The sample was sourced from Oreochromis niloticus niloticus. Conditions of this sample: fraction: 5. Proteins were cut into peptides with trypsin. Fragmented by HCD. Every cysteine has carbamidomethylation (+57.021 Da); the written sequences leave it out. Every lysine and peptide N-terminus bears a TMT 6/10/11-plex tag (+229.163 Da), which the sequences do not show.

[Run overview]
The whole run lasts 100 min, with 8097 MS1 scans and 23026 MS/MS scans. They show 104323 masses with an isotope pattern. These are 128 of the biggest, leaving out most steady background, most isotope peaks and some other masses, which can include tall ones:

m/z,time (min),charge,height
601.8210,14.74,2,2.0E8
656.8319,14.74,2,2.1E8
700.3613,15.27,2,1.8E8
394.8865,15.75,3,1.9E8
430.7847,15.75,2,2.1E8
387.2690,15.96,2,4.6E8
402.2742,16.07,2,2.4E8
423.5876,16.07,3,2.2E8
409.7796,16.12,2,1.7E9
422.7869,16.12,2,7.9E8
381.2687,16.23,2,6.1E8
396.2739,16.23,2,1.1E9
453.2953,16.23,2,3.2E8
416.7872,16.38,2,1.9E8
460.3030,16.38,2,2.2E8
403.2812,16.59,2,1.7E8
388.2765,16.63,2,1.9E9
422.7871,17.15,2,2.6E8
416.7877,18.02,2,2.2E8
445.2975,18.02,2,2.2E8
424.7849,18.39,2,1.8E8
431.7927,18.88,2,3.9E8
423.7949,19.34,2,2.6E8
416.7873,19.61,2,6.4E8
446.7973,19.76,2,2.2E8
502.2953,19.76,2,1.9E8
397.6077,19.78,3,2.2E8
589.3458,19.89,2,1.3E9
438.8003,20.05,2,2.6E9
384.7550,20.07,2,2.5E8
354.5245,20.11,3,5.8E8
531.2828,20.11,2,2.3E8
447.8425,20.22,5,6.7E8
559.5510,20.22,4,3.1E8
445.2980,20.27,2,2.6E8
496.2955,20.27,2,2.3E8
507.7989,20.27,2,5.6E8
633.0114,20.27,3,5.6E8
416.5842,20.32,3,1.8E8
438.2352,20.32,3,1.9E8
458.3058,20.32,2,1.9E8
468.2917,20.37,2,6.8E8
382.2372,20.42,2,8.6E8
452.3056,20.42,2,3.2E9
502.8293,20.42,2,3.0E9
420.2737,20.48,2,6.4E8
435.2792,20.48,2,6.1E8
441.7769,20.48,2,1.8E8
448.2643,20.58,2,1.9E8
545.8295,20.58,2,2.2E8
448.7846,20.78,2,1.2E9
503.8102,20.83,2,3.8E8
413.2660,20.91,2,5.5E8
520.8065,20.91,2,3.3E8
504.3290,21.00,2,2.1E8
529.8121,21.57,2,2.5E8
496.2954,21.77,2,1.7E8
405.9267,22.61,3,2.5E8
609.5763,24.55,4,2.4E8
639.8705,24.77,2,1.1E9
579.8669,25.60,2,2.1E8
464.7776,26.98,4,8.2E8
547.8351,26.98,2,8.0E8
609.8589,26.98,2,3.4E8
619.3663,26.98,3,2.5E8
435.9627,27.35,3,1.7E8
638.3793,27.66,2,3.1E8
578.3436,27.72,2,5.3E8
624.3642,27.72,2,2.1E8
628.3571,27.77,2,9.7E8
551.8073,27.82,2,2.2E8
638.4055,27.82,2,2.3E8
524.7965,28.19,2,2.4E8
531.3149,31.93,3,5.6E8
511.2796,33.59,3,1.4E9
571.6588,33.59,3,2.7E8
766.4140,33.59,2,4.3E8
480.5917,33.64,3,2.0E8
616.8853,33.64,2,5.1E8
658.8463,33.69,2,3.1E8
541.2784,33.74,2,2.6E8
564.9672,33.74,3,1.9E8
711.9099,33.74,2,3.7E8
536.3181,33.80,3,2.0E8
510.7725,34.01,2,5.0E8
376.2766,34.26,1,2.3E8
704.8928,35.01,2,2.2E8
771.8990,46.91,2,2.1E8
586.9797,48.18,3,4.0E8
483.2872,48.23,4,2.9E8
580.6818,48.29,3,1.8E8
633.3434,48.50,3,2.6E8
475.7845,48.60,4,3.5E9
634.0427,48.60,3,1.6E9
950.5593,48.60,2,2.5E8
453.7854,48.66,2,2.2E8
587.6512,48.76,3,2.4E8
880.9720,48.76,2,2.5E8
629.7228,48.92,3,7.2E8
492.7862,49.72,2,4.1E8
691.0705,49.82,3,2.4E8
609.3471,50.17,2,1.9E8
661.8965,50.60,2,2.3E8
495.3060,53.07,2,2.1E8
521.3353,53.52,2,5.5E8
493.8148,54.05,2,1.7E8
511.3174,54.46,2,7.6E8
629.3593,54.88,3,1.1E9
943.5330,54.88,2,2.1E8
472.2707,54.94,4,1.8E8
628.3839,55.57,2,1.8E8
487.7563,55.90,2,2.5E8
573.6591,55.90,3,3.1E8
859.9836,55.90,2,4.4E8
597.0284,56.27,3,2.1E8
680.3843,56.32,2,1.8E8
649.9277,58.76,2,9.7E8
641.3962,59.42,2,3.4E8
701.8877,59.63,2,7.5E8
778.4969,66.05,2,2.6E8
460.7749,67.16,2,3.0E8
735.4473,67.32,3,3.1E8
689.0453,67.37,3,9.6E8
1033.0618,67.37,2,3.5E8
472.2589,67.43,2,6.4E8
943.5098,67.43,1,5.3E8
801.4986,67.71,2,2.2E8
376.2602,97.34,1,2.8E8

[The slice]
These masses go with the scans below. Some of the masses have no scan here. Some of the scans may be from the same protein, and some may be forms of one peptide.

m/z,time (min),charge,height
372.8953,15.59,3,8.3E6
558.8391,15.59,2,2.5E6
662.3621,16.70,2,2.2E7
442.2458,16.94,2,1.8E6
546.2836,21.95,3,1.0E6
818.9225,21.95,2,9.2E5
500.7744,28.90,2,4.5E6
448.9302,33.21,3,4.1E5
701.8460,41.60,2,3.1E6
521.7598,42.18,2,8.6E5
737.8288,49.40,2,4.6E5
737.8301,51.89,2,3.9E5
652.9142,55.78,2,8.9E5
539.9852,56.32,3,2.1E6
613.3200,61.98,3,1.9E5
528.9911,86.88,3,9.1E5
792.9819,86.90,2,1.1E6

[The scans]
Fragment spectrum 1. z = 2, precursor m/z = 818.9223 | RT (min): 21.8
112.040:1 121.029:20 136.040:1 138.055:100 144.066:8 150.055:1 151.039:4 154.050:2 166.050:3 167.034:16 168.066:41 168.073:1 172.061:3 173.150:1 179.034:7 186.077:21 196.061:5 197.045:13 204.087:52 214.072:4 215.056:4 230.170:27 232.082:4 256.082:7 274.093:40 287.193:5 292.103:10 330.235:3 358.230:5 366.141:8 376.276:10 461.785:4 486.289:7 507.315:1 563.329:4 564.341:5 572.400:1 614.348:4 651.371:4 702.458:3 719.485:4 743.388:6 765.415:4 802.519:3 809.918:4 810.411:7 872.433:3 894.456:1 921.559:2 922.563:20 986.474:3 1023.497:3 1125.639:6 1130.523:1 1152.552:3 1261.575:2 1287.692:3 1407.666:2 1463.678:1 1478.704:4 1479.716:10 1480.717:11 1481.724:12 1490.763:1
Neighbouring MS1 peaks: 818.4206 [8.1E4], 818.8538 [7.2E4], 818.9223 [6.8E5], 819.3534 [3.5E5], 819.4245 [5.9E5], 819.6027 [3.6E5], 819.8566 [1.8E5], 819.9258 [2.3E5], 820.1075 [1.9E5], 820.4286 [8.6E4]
What each peak is: y1 376.276, y2 507.315, y3 564.341, y4 651.371, y5 765.415, y6 894.456, y7 1023.497, b1 287.193, b2 358.230, b3 486.289, b4 614.348, b5 743.388, b6 872.433, b7 986.474, b9 1130.523, b10 1261.575, a2 330.235, precursor-H2O^2 809.918, precursor-NH3^2 810.411, intact tag 230.170
Proposed peptide: GAQQEENSGMK (highly likely)
From: mRNA cap guanine-N(7) methyltransferase (RNMT, I3KDT3)

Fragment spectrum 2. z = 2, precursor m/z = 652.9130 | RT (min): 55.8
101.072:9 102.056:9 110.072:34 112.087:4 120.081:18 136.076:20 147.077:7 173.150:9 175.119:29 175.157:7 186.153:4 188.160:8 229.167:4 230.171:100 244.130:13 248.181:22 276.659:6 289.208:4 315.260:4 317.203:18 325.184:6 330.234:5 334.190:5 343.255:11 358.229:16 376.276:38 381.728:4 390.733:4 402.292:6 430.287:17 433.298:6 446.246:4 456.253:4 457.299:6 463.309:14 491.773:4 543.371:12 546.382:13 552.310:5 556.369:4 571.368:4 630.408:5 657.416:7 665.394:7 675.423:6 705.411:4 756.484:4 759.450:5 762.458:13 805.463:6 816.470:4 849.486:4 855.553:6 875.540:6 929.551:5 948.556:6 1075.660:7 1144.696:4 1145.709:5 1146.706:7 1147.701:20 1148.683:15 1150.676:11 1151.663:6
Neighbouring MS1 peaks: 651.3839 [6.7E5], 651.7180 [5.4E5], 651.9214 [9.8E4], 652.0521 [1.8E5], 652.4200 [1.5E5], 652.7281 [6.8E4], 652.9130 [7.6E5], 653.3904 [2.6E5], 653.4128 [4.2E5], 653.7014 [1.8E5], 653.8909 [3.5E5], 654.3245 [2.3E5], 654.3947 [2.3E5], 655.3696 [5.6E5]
What each peak is: y1 376.276, y3 546.382, y4 675.423, y5 762.458, y5^2 381.728, y6 875.540, b1 317.203, b2 430.287, b3 543.371, b4 630.408, b5 759.450, b6 816.470, b7 929.551, y4-H2O 657.416, a1 289.208, a2 402.292, imm. E 102.056, intact tag 230.171
Proposed peptide: SLLSEGLK (almost certain)
From: WASH complex subunit 2 (washc2c, I3KPT3)

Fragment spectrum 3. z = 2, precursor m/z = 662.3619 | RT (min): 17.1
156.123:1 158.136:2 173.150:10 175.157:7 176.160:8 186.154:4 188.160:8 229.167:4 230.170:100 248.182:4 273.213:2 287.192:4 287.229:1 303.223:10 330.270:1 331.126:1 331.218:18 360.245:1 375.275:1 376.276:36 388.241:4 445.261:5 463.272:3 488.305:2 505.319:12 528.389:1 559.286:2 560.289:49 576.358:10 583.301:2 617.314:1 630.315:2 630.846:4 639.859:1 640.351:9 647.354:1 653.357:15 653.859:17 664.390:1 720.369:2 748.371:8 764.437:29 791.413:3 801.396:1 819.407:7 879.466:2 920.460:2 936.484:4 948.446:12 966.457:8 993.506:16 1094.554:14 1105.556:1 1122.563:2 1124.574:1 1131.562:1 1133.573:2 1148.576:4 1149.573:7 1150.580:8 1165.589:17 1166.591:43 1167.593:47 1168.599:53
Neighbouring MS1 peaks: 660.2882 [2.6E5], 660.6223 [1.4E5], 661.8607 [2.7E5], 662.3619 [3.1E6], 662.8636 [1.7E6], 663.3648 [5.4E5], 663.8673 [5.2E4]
What each peak is: y1 376.276, y2 505.319, y3 576.358, y5 764.437, y6 879.466, y7 936.484, y8 993.506, b1 331.218, b2 388.241, b3 445.261, b4 560.289, b6 748.371, b7 819.407, b8 948.446, b7-H2O 801.396, a1 303.223, a2 360.245, a6 720.369, a7 791.413, a8 920.460, precursor-H2O^2 653.357, GGDT internal 331.126, intact tag 230.170, precursor-H2O^2+i 653.859
Proposed peptide: TGGDTSAEK (almost certain)
From: Y box binding protein 1 (YBX1, A0A669BQB5)

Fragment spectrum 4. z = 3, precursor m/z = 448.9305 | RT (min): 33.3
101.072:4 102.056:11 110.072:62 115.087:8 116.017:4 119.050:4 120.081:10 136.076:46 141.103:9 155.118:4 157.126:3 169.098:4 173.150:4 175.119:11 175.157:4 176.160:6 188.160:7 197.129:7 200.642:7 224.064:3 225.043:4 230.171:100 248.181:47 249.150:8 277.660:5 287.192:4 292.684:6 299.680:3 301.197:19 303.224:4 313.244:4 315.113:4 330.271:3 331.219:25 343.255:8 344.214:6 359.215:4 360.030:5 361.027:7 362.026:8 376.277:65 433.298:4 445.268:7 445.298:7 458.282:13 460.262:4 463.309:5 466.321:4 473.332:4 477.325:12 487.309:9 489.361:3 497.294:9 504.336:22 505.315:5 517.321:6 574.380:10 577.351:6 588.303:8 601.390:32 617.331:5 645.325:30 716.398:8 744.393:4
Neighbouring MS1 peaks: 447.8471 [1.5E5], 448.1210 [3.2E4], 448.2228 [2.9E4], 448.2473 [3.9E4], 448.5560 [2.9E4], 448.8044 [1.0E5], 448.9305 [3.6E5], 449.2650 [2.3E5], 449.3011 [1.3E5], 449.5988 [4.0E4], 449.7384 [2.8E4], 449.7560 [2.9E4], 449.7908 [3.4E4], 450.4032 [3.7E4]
What each peak is: none
Proposed peptide: no peptide assigned

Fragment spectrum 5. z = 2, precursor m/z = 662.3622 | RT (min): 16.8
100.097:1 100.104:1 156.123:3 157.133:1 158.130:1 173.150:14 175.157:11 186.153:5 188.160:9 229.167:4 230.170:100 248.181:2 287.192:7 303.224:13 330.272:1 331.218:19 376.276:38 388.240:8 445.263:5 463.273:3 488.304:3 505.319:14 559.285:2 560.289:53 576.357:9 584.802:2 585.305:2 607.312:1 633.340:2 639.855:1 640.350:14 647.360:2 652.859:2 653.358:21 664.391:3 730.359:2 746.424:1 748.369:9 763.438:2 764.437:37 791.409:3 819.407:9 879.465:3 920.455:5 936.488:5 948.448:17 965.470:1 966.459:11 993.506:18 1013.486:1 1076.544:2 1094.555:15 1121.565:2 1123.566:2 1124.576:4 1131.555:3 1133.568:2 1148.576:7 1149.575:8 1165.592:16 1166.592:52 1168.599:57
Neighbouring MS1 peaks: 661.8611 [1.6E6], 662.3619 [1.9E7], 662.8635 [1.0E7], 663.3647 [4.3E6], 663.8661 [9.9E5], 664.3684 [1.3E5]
Same precursor as scan 3 and at about the same time. The peaks in common include that scan's b8, y1, y2, y3, y5, y6, y7 and y8.
What each peak is: y1 376.276, y2 505.319, y3 576.357, y5 764.437, y6 879.465, y7 936.488, y8 993.506, b1 331.218, b2 388.240, b3 445.263, b4 560.289, b6 748.369, b7 819.407, b8 948.448, y5-H2O 746.424, b6-H2O 730.359, a1 303.224, a7 791.409, a8 920.455, precursor-H2O^2 653.358, intact tag 230.170
Proposed peptide: TGGDTSAEK (almost certain)
From: Y box binding protein 1 (YBX1, A0A669BQB5)

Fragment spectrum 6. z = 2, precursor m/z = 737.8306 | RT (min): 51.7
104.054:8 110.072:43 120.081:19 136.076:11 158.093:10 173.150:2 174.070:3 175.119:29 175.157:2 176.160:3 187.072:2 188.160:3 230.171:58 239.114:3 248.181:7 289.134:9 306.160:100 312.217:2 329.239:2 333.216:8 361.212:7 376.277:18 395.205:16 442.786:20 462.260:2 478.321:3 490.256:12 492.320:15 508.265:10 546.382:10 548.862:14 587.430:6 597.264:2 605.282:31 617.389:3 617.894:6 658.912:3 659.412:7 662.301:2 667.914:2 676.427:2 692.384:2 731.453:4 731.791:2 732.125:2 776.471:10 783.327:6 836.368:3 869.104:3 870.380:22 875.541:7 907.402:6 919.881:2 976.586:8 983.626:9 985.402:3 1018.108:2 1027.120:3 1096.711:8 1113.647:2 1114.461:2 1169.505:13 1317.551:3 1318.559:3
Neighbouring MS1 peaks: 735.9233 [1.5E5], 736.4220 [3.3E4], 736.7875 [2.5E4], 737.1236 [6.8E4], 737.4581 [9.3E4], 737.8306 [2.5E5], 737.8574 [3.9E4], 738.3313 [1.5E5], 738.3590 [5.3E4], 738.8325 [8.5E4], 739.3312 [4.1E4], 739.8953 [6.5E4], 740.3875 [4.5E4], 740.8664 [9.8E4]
What each peak is: y1 175.119, y2 306.160, y8 870.380, y9 985.402, y10 1114.461, b1 361.212, b2 490.256, b3 605.282, b4 662.301, b6 836.368, b7 907.402, b9 1169.505, y1-NH3 158.093, y2-NH3 289.134, a1 333.216, a2 462.260, imm. M 104.054, imm. F 120.081, intact tag 230.171
Proposed peptide: MEN(deam)GSSAFDMR (almost certain)
From: CCAAT enhancer binding protein beta (CEBPB, I3KZ92)

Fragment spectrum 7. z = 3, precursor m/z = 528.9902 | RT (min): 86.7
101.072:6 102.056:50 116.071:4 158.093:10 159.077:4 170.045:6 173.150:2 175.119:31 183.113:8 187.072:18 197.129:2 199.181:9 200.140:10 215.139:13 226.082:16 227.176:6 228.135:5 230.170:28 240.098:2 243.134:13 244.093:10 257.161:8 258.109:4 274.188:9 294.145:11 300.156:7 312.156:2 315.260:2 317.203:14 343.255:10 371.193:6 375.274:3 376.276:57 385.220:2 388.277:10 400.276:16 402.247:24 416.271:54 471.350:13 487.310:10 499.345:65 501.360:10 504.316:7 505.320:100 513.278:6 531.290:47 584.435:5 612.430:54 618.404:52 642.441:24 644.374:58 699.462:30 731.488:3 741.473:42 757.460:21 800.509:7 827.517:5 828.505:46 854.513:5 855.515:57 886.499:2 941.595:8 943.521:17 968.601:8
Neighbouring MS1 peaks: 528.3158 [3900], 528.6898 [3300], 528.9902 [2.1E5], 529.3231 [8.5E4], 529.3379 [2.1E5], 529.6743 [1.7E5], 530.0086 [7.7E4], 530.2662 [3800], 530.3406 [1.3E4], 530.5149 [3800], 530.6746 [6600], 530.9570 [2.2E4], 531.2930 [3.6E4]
What each peak is: y1 175.119, y2 274.188, y3 402.247, y4 531.290, y5 644.374, y6 757.460, y7 886.499, y8 943.521, b1 317.203, b2 416.271, b4 642.441, b5 699.462, b6 828.505, b7 941.595, y1-NH3 158.093, y2-NH3 257.161, y3-NH3 385.220, y4-H2O 513.278, a2 388.277, a3 501.360, a6 800.509, IGE internal 300.156, LEQ internal 371.193, imm. Q 101.072, imm. E 102.056, intact tag 230.170
Proposed peptide: SVLIGEILEQVR (almost certain)
From: mRNA cap guanine-N(7) methyltransferase (RNMT, I3KDT3)
Probably mixed in: IGVIENLLEK (3+, m/z 529.34): y1 376.276, b2 400.276, b3 499.345, y2 505.320, b4 612.430, y3 618.404, y4 731.488, b5 741.473, b6 855.515, b7 968.601

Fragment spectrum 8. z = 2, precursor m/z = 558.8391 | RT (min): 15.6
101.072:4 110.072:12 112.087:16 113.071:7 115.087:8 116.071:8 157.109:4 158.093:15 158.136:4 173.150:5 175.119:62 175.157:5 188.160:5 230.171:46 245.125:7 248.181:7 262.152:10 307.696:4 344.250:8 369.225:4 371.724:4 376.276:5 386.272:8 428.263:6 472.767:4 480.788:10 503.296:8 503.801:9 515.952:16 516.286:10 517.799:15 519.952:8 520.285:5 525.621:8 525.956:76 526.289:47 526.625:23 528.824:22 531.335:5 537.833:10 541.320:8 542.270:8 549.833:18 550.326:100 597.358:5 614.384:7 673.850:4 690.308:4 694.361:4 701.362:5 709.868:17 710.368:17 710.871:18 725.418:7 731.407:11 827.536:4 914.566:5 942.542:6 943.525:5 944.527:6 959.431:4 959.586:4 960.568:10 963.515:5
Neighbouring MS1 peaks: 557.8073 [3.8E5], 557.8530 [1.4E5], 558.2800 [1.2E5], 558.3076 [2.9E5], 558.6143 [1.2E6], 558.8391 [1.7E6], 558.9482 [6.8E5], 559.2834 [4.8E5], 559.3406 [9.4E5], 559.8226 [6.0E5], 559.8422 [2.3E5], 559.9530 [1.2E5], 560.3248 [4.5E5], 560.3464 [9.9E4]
What each peak is: y1 175.119, y2 262.152, y4 503.296, y6 731.407, b1 386.272, b3 614.384, b4^2 371.724, b5^2 428.263, y1-H2O 157.109, y1-NH3 158.093, y2-NH3 245.125, b3-NH3 597.358, b4-NH3 725.418, precursor-H2O^2 549.833, precursor-NH3^2 550.326, imm. Q 101.072, imm. R-NH3 112.087, intact tag 230.171
Proposed peptide: RVEQLSR (highly likely)
From: CCAAT enhancer binding protein beta (CEBPB, I3KZ92)

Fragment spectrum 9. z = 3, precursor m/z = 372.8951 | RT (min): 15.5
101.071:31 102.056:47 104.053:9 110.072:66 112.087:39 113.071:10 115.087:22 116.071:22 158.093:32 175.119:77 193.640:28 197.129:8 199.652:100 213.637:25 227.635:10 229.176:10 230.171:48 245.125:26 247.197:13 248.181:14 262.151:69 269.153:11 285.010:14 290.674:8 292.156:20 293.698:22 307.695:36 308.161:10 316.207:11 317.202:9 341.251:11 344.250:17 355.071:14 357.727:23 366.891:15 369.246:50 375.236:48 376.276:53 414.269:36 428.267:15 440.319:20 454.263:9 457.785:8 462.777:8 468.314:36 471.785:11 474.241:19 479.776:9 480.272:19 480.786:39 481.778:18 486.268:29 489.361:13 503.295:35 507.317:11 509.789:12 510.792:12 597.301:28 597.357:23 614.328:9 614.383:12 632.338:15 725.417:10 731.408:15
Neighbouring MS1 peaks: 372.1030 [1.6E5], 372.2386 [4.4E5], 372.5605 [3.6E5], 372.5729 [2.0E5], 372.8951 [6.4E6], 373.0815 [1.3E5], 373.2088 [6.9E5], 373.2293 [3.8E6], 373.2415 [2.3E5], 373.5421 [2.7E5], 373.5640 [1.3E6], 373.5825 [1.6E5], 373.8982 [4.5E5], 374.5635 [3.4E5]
The same neutral mass as scan 8, at another charge and at about the same time. Shared peaks include scan 8's b3, b5^2, y1, y2, y4 and y6.
What each peak is: y1 175.119, y2 262.151, y3 375.236, y4 503.295, y5 632.338, y6 731.408, b1^2 193.640, b3 614.383, b3^2 307.695, b5^2 428.267, b6^2 471.785, y1-NH3 158.093, y2-NH3 245.125, y4-NH3 486.268, y5-H2O 614.328, y5-NH3^2 308.161, b2-NH3 468.314, b3-NH3 597.357, b4-NH3 725.417, b6-H2O^2 462.777, precursor-H2O^3 366.891, imm. Q 101.071, imm. E 102.056, imm. R-NH3 112.087, intact tag 230.171
Proposed peptide: RVEQLSR (almost certain)
From: CCAAT enhancer binding protein beta (CEBPB, I3KZ92)

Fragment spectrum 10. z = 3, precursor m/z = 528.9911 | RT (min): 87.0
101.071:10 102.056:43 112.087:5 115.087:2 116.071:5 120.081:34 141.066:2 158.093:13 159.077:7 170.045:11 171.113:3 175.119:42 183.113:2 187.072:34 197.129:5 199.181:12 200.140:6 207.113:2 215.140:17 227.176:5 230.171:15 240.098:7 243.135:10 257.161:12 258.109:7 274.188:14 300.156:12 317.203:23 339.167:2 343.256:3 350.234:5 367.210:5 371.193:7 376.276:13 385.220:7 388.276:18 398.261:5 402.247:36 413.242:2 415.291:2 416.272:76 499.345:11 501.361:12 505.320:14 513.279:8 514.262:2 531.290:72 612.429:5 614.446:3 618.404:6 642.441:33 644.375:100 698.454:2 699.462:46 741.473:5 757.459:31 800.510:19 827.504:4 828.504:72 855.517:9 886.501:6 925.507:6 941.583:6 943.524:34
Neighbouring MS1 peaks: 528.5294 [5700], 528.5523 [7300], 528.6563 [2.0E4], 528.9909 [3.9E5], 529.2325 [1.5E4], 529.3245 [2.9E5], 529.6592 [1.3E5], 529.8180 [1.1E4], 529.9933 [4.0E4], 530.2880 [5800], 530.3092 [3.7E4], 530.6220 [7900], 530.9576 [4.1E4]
Same precursor as scan 7 and at about the same time. The peaks in common include that scan's y1, y2, y3, y4, y5, y6, y7 and y8.
What each peak is: y1 175.119, y2 274.188, y3 402.247, y4 531.290, y5 644.375, y6 757.459, y7 886.501, y8 943.524, b1 317.203, b2 416.272, b4 642.441, b5 699.462, b6 828.504, b7 941.583, y1-NH3 158.093, y2-NH3 257.161, y3-NH3 385.220, y4-H2O 513.279, y4-NH3 514.262, y8-H2O 925.507, b2-H2O 398.261, a2 388.276, a3 501.361, a4 614.446, a6 800.510, GE-CO internal 159.077, IG internal 171.113, GE internal 187.072, LI-CO internal 199.181, EI-CO internal 215.140, LI internal 227.176, EQ-H2O internal 240.098, EI internal 243.135, EQ internal 258.109, IGE internal 300.156, LEQ internal 371.193, LIGE internal 413.242, imm. Q 101.071, imm. E 102.056, imm. R-NH3 112.087, intact tag 230.171
Proposed peptide: SVLIGEILEQVR (almost certain)
From: mRNA cap guanine-N(7) methyltransferase (RNMT, I3KDT3)
Probably mixed in: IGVIENLLEK (3+, m/z 529.34): y1 376.276, b3 499.345, y2 505.320, b4 612.429, y3 618.404, b5 741.473, b6 855.517

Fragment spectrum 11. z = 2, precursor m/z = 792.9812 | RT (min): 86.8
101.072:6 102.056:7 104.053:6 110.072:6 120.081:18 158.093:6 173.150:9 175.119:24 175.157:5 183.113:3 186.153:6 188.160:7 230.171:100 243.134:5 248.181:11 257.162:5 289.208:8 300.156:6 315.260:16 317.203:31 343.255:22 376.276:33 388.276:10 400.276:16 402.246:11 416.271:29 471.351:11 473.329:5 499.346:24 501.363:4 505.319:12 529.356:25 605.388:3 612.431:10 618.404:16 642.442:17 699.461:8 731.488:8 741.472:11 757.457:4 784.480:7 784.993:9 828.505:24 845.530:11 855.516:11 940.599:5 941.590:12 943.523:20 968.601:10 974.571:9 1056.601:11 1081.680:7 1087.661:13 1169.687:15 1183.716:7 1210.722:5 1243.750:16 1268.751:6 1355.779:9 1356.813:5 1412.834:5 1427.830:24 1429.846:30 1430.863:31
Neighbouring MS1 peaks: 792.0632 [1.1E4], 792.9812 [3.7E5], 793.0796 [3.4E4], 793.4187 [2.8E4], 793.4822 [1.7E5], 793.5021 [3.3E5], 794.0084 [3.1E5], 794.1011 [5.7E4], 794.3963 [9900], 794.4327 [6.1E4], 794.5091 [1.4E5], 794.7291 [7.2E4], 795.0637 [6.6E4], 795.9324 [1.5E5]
Same neutral mass as scan 7, in a different charge state and at about the same time. Shared peaks include that scan's b4, b5, b6, b7, y1, y3, y6 and y8.
What each peak is: y1 175.119, y3 402.246, y6 757.457, y8 943.523, y9 1056.601, y10 1169.687, y11 1268.751, b1 317.203, b2 416.271, b3 529.356, b4 642.442, b5 699.461, b6 828.505, b7 941.590, b9 1183.716, y1-NH3 158.093, y2-NH3 257.162, a1 289.208, a2 388.276, a3 501.363, IGE internal 300.156, imm. Q 101.072, imm. E 102.056, intact tag 230.171
Proposed peptide: SVLIGEILEQVR (almost certain)
From: mRNA cap guanine-N(7) methyltransferase (RNMT, I3KDT3)
Probably mixed in: IGVIENLLEK (2+, m/z 793.50): y1 376.276, b2 400.276, b3 499.346, y2 505.319, b4 612.431, y3 618.404, y4 731.488, b5 741.472, y5 845.530, b6 855.516, b7 968.601, y6 974.571, b8 1081.680, y7 1087.661, b9 1210.722, y9 1243.750

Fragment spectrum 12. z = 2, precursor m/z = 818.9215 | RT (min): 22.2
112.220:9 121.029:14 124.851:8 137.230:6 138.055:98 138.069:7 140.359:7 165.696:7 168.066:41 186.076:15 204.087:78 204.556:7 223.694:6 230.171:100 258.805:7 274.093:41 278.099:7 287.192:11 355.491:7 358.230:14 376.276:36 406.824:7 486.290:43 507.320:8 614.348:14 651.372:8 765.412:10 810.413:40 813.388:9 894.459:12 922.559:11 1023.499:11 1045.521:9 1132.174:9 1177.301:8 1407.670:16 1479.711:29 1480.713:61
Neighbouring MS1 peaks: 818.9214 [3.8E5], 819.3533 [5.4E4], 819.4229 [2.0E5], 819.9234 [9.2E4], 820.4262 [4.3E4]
Same precursor as scan 1 and at about the same time. The peaks in common include that scan's b3, b4, y1, y2, y4, y5, y6 and y7.
What each peak is: y1 376.276, y2 507.320, y4 651.372, y5 765.412, y6 894.459, y7 1023.499, b1 287.192, b2 358.230, b3 486.290, b4 614.348, precursor-NH3^2 810.413, intact tag 230.171
Proposed peptide: GAQQEENSGMK (almost certain)
From: mRNA cap guanine-N(7) methyltransferase (RNMT, I3KDT3)

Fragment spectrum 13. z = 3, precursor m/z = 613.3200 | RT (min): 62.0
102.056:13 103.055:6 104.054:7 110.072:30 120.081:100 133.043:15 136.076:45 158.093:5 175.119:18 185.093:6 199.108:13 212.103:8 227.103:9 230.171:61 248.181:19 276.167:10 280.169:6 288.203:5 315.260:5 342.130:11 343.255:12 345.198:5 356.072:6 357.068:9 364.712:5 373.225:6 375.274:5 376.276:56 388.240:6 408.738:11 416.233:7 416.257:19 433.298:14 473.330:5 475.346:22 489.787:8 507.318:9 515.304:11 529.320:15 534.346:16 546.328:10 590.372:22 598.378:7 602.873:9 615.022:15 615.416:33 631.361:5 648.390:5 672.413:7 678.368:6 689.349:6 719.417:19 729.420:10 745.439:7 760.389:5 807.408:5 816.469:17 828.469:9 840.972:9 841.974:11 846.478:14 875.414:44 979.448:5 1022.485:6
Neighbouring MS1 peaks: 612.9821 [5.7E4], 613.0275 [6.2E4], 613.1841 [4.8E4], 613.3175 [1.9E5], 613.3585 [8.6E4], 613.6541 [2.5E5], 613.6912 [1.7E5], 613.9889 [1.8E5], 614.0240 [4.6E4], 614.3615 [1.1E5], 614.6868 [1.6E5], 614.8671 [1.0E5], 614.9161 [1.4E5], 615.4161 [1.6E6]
What each peak is: y1 376.276, y2 475.346, y3 590.372, y4 719.417, y5 816.469, y5^2 408.738, b2 416.233, b3 529.320, b4 689.349, b5 760.389, b6 875.414, b7 1022.485, a2 388.240, PED internal 342.130, imm. E 102.056, imm. F 120.081, imm. C(cam) 133.043, intact tag 230.171
Proposed peptide: GELCADFPEDVK (almost certain)
From: Tetraspanin (TSPAN2, I3KBJ6)

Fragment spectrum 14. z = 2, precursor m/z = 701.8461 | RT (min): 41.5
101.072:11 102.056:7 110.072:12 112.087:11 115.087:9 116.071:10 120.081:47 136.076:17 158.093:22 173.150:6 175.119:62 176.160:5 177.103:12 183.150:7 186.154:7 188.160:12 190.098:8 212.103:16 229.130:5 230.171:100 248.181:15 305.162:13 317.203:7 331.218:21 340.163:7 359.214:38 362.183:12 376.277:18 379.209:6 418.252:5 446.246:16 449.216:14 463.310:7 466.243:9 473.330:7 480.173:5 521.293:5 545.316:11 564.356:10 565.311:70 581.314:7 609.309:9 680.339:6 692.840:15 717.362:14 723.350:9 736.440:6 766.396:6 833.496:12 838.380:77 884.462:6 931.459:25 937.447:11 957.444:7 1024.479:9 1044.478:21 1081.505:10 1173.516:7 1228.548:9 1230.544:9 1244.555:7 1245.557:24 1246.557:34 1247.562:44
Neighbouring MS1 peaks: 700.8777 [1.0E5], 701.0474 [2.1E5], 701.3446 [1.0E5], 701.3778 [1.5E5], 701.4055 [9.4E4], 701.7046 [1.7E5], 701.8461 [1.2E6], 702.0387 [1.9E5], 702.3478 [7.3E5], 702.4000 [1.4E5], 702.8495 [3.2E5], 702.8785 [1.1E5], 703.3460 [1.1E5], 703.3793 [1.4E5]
What each peak is: y1 175.119, y3 379.209, y4 466.243, y5 565.311, y6 680.339, y8 957.444, y9 1044.478, b1 359.214, b2 446.246, b3 609.309, b4 723.350, b5 838.380, b6 937.447, b7 1024.479, b8 1081.505, y1-NH3 158.093, y2-NH3 305.162, y3-NH3 362.183, y4-NH3 449.216, a1 331.218, a2 418.252, a3 581.314, precursor-H2O^2 692.840, SYND internal 480.173, imm. E 102.056, imm. R-NH3 112.087, imm. F 120.081, imm. Y 136.076, intact tag 230.171
Proposed peptide: ESYNDVSGFR (almost certain)
From: EBNA1 binding protein 2 (EBNA1BP2, A0A669E9N4)

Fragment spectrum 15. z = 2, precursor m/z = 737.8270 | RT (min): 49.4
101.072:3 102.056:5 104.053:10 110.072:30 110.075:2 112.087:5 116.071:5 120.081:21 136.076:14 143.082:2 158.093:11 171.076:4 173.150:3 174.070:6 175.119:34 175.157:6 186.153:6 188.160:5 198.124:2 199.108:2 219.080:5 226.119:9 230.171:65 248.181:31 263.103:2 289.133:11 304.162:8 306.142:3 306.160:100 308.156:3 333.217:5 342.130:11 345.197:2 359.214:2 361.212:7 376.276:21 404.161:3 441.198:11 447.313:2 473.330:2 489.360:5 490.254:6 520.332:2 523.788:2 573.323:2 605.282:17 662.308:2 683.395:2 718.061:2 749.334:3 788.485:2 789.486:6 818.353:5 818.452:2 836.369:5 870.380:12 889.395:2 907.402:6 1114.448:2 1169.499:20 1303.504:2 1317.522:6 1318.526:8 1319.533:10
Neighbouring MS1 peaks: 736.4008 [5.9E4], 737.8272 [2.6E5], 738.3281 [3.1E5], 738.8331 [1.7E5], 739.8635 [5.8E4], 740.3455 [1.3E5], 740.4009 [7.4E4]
Same precursor as scan 6, but 2 min earlier. Shared peaks include that scan's b4, b6, b7, b9, y1, y2, y8 and y10.
What each peak is: y1 175.119, y2 306.160, y8 870.380, y10 1114.448, b1 361.212, b2 490.254, b3 605.282, b4 662.308, b5 749.334, b6 836.369, b7 907.402, b9 1169.499, y1-NH3 158.093, y2-NH3 289.133, y3-NH3 404.161, b6-H2O 818.353, b7-H2O 889.395, a1 333.217, FD internal 263.103, imm. E 102.056, imm. M 104.053, imm. R-NH3 112.087, imm. F 120.081, intact tag 230.171
Proposed peptide: MEN(deam)GSSAFDMR (almost certain)
From: CCAAT enhancer binding protein beta (CEBPB, I3KZ92)

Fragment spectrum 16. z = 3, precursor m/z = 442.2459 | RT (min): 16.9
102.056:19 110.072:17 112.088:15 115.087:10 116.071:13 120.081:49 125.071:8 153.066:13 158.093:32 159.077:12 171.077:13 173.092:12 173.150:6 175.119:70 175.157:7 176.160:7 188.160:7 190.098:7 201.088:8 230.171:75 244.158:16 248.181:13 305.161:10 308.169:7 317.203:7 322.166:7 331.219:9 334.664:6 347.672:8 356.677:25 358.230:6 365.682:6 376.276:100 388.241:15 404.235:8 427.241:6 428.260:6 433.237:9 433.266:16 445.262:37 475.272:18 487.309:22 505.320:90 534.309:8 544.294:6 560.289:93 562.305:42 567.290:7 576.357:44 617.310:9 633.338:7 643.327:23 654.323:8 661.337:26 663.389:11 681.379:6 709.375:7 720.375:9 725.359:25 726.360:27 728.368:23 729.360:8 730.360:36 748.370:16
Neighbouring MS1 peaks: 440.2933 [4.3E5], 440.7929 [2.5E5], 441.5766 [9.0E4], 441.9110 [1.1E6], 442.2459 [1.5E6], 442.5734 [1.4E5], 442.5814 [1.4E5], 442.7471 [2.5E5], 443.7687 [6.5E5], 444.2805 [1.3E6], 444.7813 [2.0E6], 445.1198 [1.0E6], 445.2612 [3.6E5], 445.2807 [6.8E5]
What each peak is: y1 376.276, y2 505.320, y3 576.357, y4 663.389, b1 331.219, b2 388.241, b3 445.262, b4 560.289, b5 661.337, b6 748.370, y2-H2O 487.309, y2-H2O^2 244.158, b5-H2O 643.327, b6-H2O 730.360, a5 633.338, a6 720.375, SA internal 159.077, AE-CO internal 173.092, AE internal 201.088, imm. E 102.056, intact tag 230.171
Proposed peptide: TGGDTSAEK via the M+1 peak (almost certain)
From: Y box binding protein 1 (YBX1, A0A669BQB5)

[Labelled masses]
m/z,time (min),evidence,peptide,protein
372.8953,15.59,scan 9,RVEQLSR,CEBPB
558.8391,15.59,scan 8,RVEQLSR,CEBPB
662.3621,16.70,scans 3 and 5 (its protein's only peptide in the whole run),TGGDTSAEK,YBX1 (rests on one peptide)
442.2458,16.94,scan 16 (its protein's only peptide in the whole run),TGGDTSAEK via the M+1 peak,YBX1 (rests on one peptide)
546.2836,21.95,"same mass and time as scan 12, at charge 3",GAQQEENSGMK,RNMT
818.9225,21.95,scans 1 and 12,GAQQEENSGMK,RNMT
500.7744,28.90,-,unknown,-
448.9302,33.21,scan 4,unknown,-
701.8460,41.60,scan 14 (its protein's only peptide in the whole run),ESYNDVSGFR,EBNA1BP2 (rests on one peptide)
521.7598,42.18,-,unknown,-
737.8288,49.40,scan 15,MEN(deam)GSSAFDMR,CEBPB
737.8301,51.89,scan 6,MEN(deam)GSSAFDMR,CEBPB
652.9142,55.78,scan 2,SLLSEGLK,washc2c
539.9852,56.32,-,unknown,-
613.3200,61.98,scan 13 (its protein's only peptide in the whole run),GELCADFPEDVK,TSPAN2 (rests on one peptide)
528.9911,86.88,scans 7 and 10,SVLIGEILEQVR,RNMT
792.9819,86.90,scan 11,SVLIGEILEQVR,RNMT

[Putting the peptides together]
- Scans 1, 7, 10, 11 and 12: 2 peptides of mRNA cap guanine-N(7) methyltransferase (RNMT, I3KDT3). These scans cover residues 19-29 and 86-97 of its 381 residues.
- Scans 6, 8, 9 and 15: 2 peptides of CCAAT enhancer binding protein beta (CEBPB, I3KZ92). These scans cover residues 143-153 and 255-261 of its 276 residues.